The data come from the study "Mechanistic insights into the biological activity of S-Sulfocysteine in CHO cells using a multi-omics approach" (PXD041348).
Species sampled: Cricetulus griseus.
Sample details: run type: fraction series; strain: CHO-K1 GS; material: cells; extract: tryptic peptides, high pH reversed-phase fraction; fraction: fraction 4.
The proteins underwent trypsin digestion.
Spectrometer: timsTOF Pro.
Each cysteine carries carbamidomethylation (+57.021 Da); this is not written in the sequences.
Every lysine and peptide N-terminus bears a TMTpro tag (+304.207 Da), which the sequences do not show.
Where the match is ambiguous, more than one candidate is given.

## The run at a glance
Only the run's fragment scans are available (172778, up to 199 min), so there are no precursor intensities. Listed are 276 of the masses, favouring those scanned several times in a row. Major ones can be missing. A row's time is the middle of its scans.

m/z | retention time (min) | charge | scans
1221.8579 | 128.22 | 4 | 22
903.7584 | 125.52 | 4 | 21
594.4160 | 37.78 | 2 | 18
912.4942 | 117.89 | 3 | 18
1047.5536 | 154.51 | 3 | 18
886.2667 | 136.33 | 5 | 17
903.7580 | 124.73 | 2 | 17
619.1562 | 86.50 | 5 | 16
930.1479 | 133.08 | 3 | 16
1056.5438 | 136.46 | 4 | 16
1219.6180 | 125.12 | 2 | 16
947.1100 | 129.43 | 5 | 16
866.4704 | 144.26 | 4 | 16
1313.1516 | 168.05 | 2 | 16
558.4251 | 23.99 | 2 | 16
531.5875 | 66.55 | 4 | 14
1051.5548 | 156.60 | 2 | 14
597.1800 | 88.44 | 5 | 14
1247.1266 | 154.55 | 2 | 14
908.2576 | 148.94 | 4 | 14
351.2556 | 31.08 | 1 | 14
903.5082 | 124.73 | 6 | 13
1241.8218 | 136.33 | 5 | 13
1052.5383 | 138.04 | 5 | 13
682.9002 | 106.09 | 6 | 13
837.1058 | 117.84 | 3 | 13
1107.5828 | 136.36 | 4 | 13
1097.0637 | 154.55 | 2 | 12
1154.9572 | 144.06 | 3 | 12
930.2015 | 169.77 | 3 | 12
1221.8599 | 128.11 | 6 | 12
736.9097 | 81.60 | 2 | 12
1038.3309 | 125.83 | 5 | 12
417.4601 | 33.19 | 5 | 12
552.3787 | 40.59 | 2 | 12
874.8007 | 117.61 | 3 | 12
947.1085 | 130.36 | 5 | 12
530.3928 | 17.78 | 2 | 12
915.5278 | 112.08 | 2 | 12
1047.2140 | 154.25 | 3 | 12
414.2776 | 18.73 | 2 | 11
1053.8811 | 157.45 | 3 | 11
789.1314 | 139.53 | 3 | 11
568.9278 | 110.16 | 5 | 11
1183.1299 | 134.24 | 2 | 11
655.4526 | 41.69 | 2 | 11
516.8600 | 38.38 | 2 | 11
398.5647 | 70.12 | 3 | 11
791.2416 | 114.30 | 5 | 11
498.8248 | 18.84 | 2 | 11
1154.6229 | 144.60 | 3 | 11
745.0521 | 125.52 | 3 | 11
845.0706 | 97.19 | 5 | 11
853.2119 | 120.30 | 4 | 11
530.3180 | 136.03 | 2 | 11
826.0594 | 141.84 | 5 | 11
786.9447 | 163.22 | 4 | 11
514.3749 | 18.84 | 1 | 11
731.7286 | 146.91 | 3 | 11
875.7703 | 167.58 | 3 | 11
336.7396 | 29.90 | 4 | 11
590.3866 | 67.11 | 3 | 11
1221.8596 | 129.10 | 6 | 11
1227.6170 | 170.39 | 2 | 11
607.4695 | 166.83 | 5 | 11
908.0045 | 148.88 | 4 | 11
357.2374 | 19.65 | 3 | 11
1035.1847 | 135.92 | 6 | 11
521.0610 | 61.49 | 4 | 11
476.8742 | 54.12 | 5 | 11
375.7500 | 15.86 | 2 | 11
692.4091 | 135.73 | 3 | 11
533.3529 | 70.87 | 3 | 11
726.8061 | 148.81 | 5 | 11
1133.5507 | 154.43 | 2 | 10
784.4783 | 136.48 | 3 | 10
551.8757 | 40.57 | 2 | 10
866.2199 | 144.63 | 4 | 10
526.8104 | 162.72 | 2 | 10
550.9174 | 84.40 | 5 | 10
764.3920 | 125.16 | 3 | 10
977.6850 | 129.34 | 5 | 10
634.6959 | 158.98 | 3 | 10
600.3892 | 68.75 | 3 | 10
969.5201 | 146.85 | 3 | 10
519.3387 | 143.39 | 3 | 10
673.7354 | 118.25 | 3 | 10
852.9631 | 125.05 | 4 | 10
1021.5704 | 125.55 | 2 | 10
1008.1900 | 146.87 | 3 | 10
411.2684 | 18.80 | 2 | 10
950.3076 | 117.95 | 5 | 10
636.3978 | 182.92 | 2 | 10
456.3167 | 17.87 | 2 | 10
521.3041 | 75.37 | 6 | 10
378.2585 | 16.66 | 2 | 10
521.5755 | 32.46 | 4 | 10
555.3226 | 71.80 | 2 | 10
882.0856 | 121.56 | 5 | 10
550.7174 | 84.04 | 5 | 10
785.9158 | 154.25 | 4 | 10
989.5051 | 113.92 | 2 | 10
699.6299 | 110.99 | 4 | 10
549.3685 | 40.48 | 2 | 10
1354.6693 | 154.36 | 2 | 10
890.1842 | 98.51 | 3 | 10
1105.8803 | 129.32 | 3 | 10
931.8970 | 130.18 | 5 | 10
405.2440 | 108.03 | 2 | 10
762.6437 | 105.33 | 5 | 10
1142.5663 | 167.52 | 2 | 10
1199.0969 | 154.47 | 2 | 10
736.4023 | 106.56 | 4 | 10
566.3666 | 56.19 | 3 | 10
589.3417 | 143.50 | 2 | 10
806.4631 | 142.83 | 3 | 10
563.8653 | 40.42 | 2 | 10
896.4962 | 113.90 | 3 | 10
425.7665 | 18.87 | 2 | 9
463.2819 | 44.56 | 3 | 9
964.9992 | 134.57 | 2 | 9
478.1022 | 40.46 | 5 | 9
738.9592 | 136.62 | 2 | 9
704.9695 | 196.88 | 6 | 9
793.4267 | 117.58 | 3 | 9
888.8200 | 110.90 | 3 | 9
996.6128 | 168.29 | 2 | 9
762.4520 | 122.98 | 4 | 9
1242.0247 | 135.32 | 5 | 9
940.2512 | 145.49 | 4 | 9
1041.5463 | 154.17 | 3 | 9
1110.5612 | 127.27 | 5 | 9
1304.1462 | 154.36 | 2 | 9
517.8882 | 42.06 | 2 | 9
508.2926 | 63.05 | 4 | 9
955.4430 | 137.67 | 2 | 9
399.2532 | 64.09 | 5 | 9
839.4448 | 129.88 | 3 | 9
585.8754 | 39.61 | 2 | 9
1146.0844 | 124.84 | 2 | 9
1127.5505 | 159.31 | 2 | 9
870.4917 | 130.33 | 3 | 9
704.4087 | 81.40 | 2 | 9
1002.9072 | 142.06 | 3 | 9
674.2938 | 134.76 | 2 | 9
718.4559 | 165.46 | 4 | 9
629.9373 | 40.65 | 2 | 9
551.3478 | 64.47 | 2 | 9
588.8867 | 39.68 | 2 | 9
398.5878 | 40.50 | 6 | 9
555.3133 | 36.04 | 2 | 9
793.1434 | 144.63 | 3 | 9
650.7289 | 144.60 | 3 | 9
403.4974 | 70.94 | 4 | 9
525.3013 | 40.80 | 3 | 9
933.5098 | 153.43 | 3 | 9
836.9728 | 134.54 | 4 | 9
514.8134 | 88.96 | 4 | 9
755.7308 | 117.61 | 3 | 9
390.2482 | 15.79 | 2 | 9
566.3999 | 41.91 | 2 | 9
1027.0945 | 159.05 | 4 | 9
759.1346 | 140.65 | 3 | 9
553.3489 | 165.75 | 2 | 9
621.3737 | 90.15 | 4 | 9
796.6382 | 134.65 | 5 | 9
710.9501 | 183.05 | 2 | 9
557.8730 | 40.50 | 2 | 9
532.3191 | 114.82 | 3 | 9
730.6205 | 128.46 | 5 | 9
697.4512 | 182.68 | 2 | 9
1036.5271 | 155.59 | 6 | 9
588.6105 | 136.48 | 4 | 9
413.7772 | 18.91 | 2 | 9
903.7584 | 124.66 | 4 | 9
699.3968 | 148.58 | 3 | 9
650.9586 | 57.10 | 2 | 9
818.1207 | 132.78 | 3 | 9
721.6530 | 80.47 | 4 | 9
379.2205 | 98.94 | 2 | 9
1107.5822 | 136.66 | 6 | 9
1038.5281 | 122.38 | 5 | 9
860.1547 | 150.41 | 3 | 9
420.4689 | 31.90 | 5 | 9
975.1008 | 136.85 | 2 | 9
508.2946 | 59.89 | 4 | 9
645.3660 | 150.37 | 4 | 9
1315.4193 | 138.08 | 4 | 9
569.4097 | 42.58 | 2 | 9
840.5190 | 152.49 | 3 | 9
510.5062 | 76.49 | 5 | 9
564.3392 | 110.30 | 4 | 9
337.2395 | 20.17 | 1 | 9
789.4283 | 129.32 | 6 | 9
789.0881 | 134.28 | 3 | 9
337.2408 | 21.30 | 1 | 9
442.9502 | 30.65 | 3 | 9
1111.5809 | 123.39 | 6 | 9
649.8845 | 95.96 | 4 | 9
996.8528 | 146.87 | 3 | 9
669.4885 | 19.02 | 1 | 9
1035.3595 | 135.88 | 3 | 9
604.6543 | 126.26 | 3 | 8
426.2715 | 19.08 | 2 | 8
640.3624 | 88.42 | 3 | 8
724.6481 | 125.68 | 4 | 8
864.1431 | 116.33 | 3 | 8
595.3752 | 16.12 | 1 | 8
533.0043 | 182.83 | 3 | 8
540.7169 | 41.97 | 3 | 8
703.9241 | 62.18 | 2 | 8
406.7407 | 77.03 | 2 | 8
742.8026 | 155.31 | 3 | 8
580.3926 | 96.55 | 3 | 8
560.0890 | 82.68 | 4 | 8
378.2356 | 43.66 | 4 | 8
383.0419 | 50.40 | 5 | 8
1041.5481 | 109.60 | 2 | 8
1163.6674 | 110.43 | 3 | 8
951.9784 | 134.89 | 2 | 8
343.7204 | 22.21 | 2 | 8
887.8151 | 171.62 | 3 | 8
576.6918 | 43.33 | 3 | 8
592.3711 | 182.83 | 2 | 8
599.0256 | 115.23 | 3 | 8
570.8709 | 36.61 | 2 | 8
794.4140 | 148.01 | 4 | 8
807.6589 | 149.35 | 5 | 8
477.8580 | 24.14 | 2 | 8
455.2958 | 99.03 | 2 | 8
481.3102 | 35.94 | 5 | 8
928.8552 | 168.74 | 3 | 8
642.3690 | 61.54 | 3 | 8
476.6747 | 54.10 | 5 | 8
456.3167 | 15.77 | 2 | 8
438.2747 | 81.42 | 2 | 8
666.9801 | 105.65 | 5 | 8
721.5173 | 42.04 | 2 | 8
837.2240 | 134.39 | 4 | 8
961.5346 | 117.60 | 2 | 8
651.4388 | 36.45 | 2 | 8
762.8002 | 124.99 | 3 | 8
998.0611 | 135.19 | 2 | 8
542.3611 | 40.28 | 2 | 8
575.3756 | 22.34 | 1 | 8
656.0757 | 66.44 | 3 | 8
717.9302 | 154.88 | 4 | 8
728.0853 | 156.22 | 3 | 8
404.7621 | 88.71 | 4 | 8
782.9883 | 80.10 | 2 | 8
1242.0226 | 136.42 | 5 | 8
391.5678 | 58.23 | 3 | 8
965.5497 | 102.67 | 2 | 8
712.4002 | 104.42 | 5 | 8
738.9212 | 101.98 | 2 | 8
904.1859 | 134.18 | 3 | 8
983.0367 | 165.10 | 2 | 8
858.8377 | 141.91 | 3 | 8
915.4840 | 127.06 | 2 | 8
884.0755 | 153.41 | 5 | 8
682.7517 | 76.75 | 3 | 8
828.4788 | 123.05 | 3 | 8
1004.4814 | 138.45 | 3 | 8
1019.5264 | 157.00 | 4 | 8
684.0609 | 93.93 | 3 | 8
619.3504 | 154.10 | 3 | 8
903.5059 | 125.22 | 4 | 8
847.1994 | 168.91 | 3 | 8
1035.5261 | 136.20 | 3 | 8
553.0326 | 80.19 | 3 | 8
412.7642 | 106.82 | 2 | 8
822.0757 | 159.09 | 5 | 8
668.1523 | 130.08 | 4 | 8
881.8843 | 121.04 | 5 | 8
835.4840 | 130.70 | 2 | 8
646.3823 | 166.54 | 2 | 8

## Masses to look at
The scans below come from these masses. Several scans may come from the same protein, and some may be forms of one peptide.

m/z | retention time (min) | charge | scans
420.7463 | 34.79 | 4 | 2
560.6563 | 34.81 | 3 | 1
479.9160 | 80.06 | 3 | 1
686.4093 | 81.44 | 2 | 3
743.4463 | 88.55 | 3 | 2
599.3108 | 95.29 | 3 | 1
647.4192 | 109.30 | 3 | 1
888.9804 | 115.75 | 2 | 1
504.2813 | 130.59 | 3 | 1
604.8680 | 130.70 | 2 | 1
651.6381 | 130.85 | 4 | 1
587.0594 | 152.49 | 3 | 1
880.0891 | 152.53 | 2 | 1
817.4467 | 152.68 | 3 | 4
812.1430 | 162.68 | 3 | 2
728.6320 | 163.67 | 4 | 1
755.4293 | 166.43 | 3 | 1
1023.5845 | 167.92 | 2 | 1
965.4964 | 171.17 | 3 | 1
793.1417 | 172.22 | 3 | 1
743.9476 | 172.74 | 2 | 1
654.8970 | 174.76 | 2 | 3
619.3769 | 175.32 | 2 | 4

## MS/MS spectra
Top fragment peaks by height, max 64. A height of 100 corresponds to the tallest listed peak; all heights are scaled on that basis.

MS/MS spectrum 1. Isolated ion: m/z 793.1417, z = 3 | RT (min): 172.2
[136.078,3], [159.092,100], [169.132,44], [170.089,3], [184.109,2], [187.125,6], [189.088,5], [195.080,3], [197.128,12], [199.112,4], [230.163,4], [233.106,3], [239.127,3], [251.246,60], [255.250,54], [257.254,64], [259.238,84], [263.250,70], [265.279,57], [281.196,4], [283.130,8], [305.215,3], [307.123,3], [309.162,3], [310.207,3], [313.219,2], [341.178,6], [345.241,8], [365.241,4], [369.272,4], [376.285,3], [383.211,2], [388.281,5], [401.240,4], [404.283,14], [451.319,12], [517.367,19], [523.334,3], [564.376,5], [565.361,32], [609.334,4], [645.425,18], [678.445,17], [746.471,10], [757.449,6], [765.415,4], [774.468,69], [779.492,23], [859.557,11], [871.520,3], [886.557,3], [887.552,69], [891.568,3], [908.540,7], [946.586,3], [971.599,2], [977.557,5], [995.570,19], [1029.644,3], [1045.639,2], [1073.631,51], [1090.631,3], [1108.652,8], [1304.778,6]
Interpretation: VIQEIWPVLSETLNK
Confidence: 99%
Ions assigned:
ion	m/z
imm(W)	159.092
PV-CO internal	169.132
PV internal	197.128
cleaved tag	305.215
a1	376.285
b1	404.283
y1	451.319
b2	517.367
y2	565.361
b3	645.425
y3	678.445
a4	746.471
b4	774.468
y4	779.492
a5	859.557
b5	887.552
y5	908.540
y6-H2O	977.557
y6	995.570
a6	1045.639
b6	1073.631
y7	1108.652
y9	1304.778

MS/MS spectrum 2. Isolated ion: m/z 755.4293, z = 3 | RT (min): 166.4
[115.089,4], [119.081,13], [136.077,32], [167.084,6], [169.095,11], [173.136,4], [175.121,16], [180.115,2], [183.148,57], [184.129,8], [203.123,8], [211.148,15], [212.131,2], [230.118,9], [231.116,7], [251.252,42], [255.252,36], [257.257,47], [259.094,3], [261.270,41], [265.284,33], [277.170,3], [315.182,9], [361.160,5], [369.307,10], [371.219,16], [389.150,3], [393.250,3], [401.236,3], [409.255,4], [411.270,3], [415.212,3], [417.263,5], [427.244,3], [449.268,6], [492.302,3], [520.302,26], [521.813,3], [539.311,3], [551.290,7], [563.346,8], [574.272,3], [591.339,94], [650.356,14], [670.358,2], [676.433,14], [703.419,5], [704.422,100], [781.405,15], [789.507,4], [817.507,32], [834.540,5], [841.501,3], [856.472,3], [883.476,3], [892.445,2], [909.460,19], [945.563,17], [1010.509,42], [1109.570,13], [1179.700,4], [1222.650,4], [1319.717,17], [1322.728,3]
Interpretation: GSAALLQPLVTQMVNVYR
Confidence: 99%
Ions assigned:
ion	m/z
imm(Y)	136.077
y1	175.121
MV internal	231.116
b2	449.268
a3	492.302
b3	520.302
y4	551.290
a4	563.346
b4	591.339
y5	650.356
PLVTQM internal	670.358
b5	704.422
y6	781.405
a6	789.507
b6	817.507
y7-NH3	892.445
y7	909.460
b7	945.563
y8	1010.509
y9	1109.570
y10	1222.650
y11	1319.717

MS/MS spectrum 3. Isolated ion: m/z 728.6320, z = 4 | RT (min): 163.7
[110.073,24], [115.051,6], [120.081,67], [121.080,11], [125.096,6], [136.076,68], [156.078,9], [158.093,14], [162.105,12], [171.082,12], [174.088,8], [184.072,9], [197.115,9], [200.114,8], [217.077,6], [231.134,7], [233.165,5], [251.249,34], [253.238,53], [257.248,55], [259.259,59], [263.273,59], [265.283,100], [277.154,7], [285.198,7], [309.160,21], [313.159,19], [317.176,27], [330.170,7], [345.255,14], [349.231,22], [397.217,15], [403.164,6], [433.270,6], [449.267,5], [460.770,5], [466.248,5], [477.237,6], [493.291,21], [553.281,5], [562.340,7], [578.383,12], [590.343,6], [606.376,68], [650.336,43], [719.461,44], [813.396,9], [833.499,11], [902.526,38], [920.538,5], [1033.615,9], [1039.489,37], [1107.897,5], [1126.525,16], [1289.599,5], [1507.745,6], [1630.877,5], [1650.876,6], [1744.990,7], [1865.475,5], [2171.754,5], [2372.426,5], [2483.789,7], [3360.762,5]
Interpretation: STLINSLFLTDLYSPEYPGPSHR
Confidence: 99%
Ions assigned:
ion	m/z
imm(H)	110.073
imm(F)	120.081
imm(Y)	136.076
y1-NH3	158.093
LY internal	277.154
b2	493.291
y5	553.281
a3	578.383
b3	606.376
y6	650.336
b4	719.461
y7	813.396
b5	833.499
b6-H2O	902.526
b6	920.538
b7	1033.615
y9	1039.489
y10	1126.525
y11	1289.599

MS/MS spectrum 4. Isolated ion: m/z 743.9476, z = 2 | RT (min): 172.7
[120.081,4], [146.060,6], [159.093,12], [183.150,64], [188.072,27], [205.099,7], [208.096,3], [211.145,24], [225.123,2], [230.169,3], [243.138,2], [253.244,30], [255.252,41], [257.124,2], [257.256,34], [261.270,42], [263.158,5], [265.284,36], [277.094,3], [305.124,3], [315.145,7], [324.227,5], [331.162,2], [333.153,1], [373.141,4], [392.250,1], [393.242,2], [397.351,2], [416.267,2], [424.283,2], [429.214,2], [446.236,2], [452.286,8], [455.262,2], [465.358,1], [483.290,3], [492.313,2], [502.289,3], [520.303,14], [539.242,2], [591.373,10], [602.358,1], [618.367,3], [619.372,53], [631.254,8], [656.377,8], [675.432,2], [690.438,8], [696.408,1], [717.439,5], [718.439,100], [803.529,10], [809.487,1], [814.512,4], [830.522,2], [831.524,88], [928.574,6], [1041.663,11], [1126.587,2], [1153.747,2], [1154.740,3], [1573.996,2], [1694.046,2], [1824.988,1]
Interpretation: SQVVIPILQW
Confidence: 99%
Ions assigned:
ion	m/z
imm(W)	159.093
IP-CO internal	183.150
y1	205.099
IP internal	211.145
y2-H2O	315.145
IPI internal	324.227
y2	333.153
b1	392.250
y3-NH3	429.214
y3	446.236
PILQ internal	452.286
a2	492.313
b2-H2O	502.289
b2	520.303
a3	591.373
b3	619.372
y5	656.377
b4	718.439
a5	803.529
b5-NH3	814.512
b5	831.524
b6	928.574
b7	1041.663
b8	1154.740

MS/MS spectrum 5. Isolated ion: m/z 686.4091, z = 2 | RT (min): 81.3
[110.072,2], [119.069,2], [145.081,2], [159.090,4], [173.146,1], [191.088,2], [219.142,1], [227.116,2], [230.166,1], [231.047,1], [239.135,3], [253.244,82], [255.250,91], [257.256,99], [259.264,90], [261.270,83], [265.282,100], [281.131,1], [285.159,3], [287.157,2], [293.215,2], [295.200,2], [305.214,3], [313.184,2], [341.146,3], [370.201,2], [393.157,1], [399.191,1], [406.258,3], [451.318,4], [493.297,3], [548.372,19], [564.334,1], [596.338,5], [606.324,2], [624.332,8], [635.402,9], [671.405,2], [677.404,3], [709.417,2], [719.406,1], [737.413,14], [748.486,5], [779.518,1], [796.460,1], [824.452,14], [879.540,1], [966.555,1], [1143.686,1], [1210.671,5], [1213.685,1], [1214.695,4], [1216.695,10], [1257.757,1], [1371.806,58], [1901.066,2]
Interpretation: TSMLSPK
Confidence: 90%
Ions assigned:
ion	m/z
cleaved tag	305.214
b1	406.258
y1	451.318
b2	493.297
y2	548.372
a3	596.338
b3-H2O	606.324
b3	624.332
y3	635.402
p-H2O^2+	677.404
a4	709.417
b4-H2O	719.406
b4	737.413
y4	748.486
b5	824.452
y5	879.540
y6	966.555
p	1371.806

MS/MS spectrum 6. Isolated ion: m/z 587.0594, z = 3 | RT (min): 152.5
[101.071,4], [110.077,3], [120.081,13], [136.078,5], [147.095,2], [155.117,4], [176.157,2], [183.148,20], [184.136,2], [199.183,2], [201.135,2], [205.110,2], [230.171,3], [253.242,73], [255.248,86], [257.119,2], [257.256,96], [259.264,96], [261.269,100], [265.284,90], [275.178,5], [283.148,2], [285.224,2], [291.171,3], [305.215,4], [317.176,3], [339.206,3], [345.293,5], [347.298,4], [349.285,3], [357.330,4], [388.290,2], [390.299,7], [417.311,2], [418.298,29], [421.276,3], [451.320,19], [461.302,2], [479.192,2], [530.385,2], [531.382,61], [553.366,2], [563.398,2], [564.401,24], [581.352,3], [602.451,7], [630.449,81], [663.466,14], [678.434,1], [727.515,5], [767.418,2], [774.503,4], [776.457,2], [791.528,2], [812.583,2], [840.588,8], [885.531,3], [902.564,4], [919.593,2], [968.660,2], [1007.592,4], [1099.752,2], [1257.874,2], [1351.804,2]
Interpretation: ILVPIQQVLK
Confidence: 99%
Ions assigned:
ion	m/z
imm(Q)	101.071
cleaved tag	305.215
a1	390.299
b1	418.298
y1	451.320
b2	531.382
y2	564.401
a3	602.451
b3	630.449
y3	663.466
b4	727.515
y4-NH3	774.503
y4	791.528
b5	840.588
y5-NH3	902.564
y5	919.593
b6	968.660

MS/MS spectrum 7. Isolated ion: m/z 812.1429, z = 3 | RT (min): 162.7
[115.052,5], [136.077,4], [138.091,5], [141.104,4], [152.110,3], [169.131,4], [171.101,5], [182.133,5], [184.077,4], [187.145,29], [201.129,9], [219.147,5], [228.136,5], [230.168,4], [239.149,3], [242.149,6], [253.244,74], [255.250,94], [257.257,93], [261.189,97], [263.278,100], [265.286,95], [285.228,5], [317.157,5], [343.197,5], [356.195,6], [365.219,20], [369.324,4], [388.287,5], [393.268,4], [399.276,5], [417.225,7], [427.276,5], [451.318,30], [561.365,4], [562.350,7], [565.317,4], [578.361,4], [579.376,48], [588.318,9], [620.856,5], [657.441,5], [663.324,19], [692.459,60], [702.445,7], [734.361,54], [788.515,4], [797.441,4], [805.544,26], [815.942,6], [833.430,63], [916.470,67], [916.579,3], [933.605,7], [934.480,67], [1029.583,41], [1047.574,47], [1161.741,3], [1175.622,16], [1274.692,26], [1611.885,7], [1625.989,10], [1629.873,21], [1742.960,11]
Interpretation: ENDAVTIQVLNQLIQK
Confidence: 99%
Ions assigned:
ion	m/z
QV internal	228.136
IQ internal	242.149
TIQ internal	343.197
LNQ internal	356.195
y1	451.318
y2-H2O	561.365
y2-NH3	562.350
y2	579.376
b3	663.324
y3	692.459
b4	734.361
y4-NH3	788.515
y4	805.544
b5	833.430
b6-H2O	916.470
y5-NH3	916.579
y5	933.605
b6	934.480
b7	1047.574
b8	1175.622
b9	1274.692
b12	1629.873
b13	1742.960

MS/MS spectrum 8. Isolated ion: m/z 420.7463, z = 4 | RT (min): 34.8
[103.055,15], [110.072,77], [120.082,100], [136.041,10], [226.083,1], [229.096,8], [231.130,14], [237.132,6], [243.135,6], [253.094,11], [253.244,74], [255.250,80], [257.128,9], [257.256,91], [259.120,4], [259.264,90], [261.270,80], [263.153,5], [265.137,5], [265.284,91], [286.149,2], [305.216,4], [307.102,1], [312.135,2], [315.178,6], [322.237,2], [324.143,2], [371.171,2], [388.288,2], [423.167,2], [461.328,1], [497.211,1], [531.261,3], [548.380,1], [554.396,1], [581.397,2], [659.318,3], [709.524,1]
Interpretation: KHFGAGGNQR
Confidence: 60%
Competing matches: other, probability 40%
Ions assigned:
ion	m/z
imm(H)	110.072
imm(F)	120.082
y2-NH3	286.149
cleaved tag	305.216
y5	531.261
y7	659.318
a1	709.524

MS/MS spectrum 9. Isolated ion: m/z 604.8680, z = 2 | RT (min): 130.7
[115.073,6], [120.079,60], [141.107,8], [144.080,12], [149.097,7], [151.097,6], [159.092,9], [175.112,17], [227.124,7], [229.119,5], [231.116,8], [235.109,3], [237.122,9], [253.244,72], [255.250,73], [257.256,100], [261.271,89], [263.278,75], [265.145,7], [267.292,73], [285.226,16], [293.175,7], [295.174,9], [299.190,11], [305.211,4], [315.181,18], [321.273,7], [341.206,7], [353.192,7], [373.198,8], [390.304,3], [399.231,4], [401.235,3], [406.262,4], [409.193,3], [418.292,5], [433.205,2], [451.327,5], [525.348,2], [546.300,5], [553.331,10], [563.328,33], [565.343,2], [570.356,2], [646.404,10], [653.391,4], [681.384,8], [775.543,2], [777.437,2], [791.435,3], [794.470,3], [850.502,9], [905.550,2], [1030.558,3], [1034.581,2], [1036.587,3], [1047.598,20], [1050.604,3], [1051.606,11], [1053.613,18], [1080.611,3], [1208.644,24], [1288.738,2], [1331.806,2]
Interpretation: IIDFGLAR
Confidence: 65%
Competing matches: ILDFGLAR, probability 20%
Mass alone cannot separate the I and L versions.
Ions assigned (best match):
ion	m/z
imm(F)	120.079
cleaved tag	305.211
a1	390.304
y4-NH3	399.231
b1	418.292
y5-NH3	546.300
y5	563.328
b3	646.404
y7	791.435
b5	850.502

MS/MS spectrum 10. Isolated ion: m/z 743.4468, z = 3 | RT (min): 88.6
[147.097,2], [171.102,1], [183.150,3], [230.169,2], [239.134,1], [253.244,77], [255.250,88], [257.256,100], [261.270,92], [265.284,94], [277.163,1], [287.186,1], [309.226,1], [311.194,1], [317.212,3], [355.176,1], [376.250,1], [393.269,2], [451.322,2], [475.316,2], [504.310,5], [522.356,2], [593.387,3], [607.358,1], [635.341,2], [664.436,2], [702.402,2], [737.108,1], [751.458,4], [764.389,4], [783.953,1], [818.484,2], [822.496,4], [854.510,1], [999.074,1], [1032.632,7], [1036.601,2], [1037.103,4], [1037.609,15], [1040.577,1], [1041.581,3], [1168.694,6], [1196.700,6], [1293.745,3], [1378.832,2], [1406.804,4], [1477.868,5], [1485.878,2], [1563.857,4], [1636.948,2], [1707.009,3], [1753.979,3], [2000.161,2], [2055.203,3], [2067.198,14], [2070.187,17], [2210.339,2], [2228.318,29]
Interpretation: GLCEKPLASAAAK
Confidence: 90%
Ions assigned:
ion	m/z
y1	451.322
b2	475.316
y2	522.356
y3	593.387
a3	607.358
b3	635.341
y4	664.436
y5	751.458
b4	764.389
b10^2+	818.484
y6	822.496
y8	1032.632
a5	1168.694
b5	1196.700
b6	1293.745
b8	1477.868
b11	1707.009
y11	1753.979
p	2228.318

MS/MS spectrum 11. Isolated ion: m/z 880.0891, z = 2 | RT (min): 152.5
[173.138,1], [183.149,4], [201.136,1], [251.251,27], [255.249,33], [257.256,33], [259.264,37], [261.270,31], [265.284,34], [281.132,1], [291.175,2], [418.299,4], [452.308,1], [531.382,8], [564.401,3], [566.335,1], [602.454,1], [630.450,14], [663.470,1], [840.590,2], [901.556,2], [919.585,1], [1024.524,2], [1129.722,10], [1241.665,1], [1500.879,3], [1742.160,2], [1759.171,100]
Same neutral mass as scan 6, at another charge and at about the same time. Shared peaks include scan 6's b1, b2, b3, b5, y2, y3 and y5.
Interpretation: ILVPIQQVLK
Confidence: 90%
Ions assigned:
ion	m/z
b1	418.299
b2	531.382
y2	564.401
a3	602.454
b3	630.450
y3	663.470
b5	840.590
y5	919.585
y7	1129.722
p	1759.171

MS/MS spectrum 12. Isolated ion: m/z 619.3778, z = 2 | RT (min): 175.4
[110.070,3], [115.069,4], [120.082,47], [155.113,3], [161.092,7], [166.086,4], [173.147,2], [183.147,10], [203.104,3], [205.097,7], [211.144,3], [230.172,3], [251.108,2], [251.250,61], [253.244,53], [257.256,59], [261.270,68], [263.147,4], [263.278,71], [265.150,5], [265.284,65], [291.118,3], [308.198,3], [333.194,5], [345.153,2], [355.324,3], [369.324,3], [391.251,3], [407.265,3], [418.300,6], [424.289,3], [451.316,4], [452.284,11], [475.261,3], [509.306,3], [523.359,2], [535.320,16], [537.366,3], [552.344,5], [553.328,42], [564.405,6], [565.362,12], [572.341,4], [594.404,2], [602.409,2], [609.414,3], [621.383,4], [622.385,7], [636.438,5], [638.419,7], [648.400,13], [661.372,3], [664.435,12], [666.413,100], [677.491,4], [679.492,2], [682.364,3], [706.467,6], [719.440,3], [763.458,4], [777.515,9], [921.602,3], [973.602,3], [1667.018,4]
Interpretation: FTLPPLVF
Confidence: 98%
Ions assigned:
ion	m/z
imm(F)	120.082
y1	166.086
y2	265.150
LPP internal	308.198
PPLV internal	407.265
a1	424.289
b1	452.284
b2-H2O	535.320
b2	553.328
y5	572.341
a3	638.419
b3-H2O	648.400
b3	666.413
b4	763.458
b6	973.602

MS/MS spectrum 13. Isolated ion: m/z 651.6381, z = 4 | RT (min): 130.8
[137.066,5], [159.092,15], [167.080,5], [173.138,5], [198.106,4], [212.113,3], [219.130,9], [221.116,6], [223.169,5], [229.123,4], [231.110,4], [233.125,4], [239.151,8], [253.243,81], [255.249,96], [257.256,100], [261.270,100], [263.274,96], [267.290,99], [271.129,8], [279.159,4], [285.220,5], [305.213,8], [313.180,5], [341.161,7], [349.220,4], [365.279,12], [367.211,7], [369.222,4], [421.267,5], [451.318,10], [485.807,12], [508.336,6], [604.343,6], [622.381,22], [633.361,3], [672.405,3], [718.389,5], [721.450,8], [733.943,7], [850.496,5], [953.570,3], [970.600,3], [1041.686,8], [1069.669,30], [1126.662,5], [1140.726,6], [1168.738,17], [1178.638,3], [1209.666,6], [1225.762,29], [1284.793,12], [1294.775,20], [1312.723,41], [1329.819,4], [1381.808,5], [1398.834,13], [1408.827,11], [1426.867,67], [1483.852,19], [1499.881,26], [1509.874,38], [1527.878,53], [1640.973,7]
Interpretation: DRLPLAVVGSNTIIEVNGK
Confidence: 99%
Ions assigned:
ion	m/z
cleaved tag	305.213
y1	451.318
b6^2+	485.807
y2	508.336
y3	622.381
b3-NH3	672.405
y4	721.450
y5	850.496
b6-NH3	953.570
b6	970.600
b7	1069.669
b8	1168.738
b9	1225.762
b10-H2O	1294.775
b11-H2O	1408.827
a12	1499.881
b12-H2O	1509.874
b12	1527.878
b13	1640.973

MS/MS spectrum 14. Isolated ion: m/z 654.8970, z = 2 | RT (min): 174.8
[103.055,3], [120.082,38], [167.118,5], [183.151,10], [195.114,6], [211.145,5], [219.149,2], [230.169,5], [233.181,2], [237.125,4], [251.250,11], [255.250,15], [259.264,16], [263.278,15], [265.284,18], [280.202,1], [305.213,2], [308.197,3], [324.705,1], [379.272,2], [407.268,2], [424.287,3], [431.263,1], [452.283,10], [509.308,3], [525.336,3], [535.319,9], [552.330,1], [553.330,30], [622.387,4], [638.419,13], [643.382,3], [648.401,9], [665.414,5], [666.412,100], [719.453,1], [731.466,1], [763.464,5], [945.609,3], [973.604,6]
Compared with scan 12, this peptide measures about 71.04 Da heavier. Recurring here: scan 12's b1, b2, b3, b4 and b6. Shifted by that mass: scan 12's y1 to 237.125 (y2 here), y5 to 643.382 (y6 here).
Interpretation: FTLPPLVFA
Confidence: 99%
Ions assigned:
ion	m/z
imm(F)	120.082
PP-CO internal	167.118
LP-CO internal	183.151
PP internal	195.114
LP internal	211.145
y2	237.125
cleaved tag	305.213
LPP internal	308.197
PPLV internal	407.268
a1	424.287
y4-H2O	431.263
b1	452.283
a2	525.336
b2-H2O	535.319
b2	553.330
a3	638.419
y6	643.382
b3-H2O	648.401
b3	666.412
b4	763.464
a6	945.609
b6	973.604

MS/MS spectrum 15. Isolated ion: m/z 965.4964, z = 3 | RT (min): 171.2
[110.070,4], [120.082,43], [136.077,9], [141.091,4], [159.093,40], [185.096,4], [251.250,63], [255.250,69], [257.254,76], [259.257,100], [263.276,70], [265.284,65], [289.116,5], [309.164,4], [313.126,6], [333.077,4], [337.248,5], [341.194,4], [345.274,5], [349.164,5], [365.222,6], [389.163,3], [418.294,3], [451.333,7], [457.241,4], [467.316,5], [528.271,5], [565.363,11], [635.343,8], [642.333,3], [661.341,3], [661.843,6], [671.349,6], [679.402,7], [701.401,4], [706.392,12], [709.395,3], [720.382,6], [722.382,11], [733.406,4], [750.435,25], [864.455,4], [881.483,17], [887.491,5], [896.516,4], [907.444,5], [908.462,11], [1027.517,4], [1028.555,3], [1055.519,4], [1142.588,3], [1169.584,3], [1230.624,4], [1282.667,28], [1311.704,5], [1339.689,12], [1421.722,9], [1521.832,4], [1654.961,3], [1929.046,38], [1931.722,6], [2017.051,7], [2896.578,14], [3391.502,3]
Interpretation: unidentified

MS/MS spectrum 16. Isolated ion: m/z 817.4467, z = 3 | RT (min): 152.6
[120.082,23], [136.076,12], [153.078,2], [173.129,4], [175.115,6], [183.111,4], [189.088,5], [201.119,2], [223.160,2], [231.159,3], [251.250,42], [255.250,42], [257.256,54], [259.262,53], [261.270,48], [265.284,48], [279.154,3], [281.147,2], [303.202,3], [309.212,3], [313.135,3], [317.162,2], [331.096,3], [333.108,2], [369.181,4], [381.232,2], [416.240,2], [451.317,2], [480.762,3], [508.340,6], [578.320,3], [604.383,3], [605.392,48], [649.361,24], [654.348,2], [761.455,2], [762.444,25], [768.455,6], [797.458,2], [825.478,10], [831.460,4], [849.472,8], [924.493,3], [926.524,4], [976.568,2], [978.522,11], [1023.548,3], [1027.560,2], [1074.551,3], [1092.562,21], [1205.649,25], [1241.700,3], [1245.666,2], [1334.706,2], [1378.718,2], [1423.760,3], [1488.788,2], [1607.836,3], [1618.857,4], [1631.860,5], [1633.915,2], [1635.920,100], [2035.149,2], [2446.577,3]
Interpretation: WSAISENLFATTGYPGK
Confidence: 99%
Ions assigned:
ion	m/z
imm(F)	120.082
imm(Y)	136.076
y3^2+	303.202
y1	451.317
y2	508.340
b2	578.320
y3	605.392
b3	649.361
b4	762.444
y4	768.455
y5	825.478
b5-H2O	831.460
b5	849.472
y6	926.524
b6	978.522
y7	1027.560
b7-H2O	1074.551
b7	1092.562
b8	1205.649
y9	1245.666
b9-H2O	1334.706
b10	1423.760
b12-H2O	1607.836

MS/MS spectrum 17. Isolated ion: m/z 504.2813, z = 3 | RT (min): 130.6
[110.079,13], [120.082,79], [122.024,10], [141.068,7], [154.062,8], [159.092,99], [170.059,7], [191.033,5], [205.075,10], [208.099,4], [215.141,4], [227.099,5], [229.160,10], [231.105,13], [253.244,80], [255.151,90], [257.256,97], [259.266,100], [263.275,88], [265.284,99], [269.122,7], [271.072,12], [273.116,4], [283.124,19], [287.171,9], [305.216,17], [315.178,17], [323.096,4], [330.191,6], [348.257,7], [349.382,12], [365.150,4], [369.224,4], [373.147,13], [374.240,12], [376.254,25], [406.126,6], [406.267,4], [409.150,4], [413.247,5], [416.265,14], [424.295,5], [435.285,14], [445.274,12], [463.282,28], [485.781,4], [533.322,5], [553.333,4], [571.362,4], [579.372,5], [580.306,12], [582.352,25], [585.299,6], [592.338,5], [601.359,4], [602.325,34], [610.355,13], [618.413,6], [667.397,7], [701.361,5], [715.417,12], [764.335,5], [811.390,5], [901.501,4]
Interpretation: ASFWLGELQR
Confidence: 99%
Ions assigned:
ion	m/z
imm(F)	120.082
imm(W)	159.092
cleaved tag	305.216
a1	348.257
b1	376.254
y3	416.265
a2	435.285
b2-H2O	445.274
b2	463.282
a3	582.352
y5-NH3	585.299
b3-H2O	592.338
y5	602.325
b3	610.355
y6	715.417
y7	901.501

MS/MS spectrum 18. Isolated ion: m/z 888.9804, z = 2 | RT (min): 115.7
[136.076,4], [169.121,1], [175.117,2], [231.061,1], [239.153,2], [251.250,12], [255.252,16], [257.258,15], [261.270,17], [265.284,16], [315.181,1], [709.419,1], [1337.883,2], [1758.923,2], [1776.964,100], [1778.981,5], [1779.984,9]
Interpretation: QIYQTYGFLPSR
Confidence: 60%
Competing matches: other, probability 40%
Ions assigned:
ion	m/z
imm(Y)	136.076
y1	175.117
b3	709.419
p	1776.964

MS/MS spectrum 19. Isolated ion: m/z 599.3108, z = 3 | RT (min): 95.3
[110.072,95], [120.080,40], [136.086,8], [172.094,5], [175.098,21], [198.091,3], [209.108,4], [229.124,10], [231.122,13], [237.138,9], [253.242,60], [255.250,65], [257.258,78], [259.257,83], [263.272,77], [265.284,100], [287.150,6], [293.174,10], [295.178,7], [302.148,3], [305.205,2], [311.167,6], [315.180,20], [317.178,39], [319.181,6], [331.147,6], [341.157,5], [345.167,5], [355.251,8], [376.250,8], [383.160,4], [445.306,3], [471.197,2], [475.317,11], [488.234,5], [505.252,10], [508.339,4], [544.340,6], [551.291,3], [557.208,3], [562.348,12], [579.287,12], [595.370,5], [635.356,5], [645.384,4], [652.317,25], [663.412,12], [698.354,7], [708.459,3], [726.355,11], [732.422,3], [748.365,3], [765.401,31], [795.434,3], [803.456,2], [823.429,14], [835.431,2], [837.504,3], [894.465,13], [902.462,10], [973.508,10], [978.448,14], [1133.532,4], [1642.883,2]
Interpretation: AVSTCAHLFWSGR
Confidence: 99%
Ions assigned:
ion	m/z
imm(H)	110.072
imm(F)	120.080
y3-NH3	302.148
b1	376.250
b2	475.317
y4	505.252
b3-H2O	544.340
b3	562.348
b4-H2O	645.384
y5	652.317
y6-NH3	748.365
y6	765.401
a5	795.434
b5	823.429
b6	894.465
y7	902.462
y8	973.508
y9	1133.532

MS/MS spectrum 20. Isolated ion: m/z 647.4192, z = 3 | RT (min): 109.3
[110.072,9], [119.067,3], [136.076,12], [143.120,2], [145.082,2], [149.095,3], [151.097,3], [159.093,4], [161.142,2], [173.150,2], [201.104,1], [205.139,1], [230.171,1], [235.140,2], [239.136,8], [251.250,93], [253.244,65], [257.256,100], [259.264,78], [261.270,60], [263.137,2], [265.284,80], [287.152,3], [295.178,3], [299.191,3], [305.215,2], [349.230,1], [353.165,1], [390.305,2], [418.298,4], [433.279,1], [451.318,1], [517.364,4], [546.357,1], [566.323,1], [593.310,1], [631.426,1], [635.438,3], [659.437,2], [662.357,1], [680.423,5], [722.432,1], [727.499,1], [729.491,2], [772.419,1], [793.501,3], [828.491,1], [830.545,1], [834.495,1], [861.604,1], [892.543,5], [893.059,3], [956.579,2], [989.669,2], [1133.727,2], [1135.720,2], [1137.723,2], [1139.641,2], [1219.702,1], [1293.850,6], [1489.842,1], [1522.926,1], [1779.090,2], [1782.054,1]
Interpretation: IVYLYTKK
Confidence: 90%
Ions assigned:
ion	m/z
imm(Y)	136.076
cleaved tag	305.215
a1	390.305
b1	418.298
y1	451.318
b2	517.364
b3	680.423
b4	793.501
b5	956.579
y7	1522.926

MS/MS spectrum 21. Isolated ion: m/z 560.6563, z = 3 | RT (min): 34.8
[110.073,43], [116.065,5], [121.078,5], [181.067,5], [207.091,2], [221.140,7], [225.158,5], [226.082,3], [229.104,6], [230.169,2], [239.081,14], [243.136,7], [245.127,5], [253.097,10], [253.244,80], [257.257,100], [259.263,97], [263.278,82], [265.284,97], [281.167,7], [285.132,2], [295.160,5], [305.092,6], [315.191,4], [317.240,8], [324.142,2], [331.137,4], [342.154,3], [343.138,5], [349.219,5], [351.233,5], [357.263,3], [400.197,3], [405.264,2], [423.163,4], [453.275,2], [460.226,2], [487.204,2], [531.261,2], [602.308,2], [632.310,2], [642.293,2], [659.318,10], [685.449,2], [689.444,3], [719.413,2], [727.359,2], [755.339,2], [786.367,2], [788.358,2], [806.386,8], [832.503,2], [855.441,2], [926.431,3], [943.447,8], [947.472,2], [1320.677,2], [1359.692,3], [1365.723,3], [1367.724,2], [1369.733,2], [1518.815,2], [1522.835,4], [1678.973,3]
Interpretation: KHFGAGGNQR
Confidence: 90%
Ions assigned:
ion	m/z
imm(H)	110.073
y3-NH3	400.197
y5	531.261
y7-NH3	642.293
y7	659.318
y8	806.386
y9	943.447

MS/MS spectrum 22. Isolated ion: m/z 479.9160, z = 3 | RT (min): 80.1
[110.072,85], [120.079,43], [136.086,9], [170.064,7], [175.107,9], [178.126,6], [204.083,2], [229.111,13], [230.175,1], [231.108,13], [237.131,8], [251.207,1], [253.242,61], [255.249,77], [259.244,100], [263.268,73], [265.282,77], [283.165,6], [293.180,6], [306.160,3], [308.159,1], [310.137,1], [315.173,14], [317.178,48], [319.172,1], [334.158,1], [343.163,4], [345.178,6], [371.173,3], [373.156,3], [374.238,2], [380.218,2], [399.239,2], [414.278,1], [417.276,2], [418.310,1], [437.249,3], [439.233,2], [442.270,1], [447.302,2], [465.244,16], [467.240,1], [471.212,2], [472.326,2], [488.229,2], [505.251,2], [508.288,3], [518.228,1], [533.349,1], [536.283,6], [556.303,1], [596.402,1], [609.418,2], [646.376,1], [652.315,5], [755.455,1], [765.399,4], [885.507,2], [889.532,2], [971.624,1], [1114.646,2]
Relative to scan 19, this peptide measures about 358.18 Da lighter. The peaks in common include that scan's y4, y5 and y6. Moved by the same mass: that scan's b5 to 465.244 (b1 here), b6 to 536.283 (b2 here).
Interpretation: CAHLFWSGR
Confidence: 60%
Competing matches: other, probability 40%
Ions assigned:
ion	m/z
imm(H)	110.072
imm(F)	120.079
y3	319.172
a1	437.249
b1	465.244
y4-NH3	488.229
y4	505.251
a2	508.288
b2	536.283
y5	652.315
y6	765.399

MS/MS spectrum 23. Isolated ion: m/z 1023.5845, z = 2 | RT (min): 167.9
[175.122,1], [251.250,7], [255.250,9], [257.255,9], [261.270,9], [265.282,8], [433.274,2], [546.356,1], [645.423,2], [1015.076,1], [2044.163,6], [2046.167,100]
Interpretation: QIVLTGILEQVVNCR
Confidence: 90%
Ions assigned:
ion	m/z
y1	175.122
b1	433.274
b2	546.356
b3	645.423
p-NH3^2+	1015.076
p	2046.167

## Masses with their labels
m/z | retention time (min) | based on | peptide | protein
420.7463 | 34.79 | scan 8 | KHFGAGGNQR (uncertain) | Vacuolar protein sorting-associated protein 35 (G3I8H3), if the peptide is right
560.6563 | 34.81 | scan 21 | KHFGAGGNQR | Vacuolar protein sorting-associated protein 35 (G3I8H3)
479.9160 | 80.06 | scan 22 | CAHLFWSGR (uncertain) | Vacuolar protein sorting-associated protein 35 (G3I8H3), if the peptide is right
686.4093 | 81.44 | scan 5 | TSMLSPK | Vacuolar protein sorting-associated protein 35 (G3I8H3)
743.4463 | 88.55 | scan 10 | GLCEKPLASAAAK | Tnpo3
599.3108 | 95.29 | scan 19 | AVSTCAHLFWSGR | Vacuolar protein sorting-associated protein 35 (G3I8H3)
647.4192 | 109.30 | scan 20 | IVYLYTKK | Rpl34
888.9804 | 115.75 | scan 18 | QIYQTYGFLPSR (uncertain) | Hspa13, if the peptide is right
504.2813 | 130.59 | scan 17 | ASFWLGELQR | Tnpo3
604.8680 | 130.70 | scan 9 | IIDFGLAR (I or L uncertain) | Vacuolar protein sorting-associated protein 35 (G3I8H3)
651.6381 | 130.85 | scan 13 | DRLPLAVVGSNTIIEVNGK | Septin-7 (A0A061I6G9)
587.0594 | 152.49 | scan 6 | ILVPIQQVLK | Hspa13
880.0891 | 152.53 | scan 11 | ILVPIQQVLK | Hspa13
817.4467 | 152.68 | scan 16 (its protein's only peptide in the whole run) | WSAISENLFATTGYPGK | Nup37 (rests on one peptide)
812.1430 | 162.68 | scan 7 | ENDAVTIQVLNQLIQK | Vacuolar protein sorting-associated protein 35 (G3I8H3)
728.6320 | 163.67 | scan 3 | STLINSLFLTDLYSPEYPGPSHR | Septin-7 (A0A061I6G9)
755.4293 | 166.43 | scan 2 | GSAALLQPLVTQMVNVYR | Tnpo3
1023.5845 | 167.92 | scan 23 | QIVLTGILEQVVNCR | Vacuolar protein sorting-associated protein 35 (G3I8H3)
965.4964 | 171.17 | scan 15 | unlabelled | -
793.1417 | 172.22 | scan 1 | VIQEIWPVLSETLNK | Tnpo3
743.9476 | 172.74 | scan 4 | SQVVIPILQW | Tnpo3
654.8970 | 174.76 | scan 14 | FTLPPLVFA | Vacuolar protein sorting-associated protein 35 (G3I8H3)
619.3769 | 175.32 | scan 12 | FTLPPLVF | Vacuolar protein sorting-associated protein 35 (G3I8H3)

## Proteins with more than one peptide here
- Scans 1, 2, 4, 10 and 17: 5 peptides of Transportin-3 (Tnpo3, G3GZ54). These scans cover residues 30-39, 509-521, 637-651, 676-693 and 770-779 of its 923 residues.
- Scans 3 and 13: 2 peptides of Septin-7 (H671_4g12516, A0A061I6G9). These scans cover residues 142-164 and 320-338 of its 515 residues.
- Scans 5, 7, 9, 12, 14, 19, 21 and 23: 8 peptides of Vacuolar protein sorting-associated protein 35 (H671_3g10061, G3I8H3). These scans cover residues 605-612, 747-753, 871-885, 1146-1155, 1158-1166, 1300-1312 and 1365-1380 of its 1427 residues. Scans 8 and 22 may belong here too.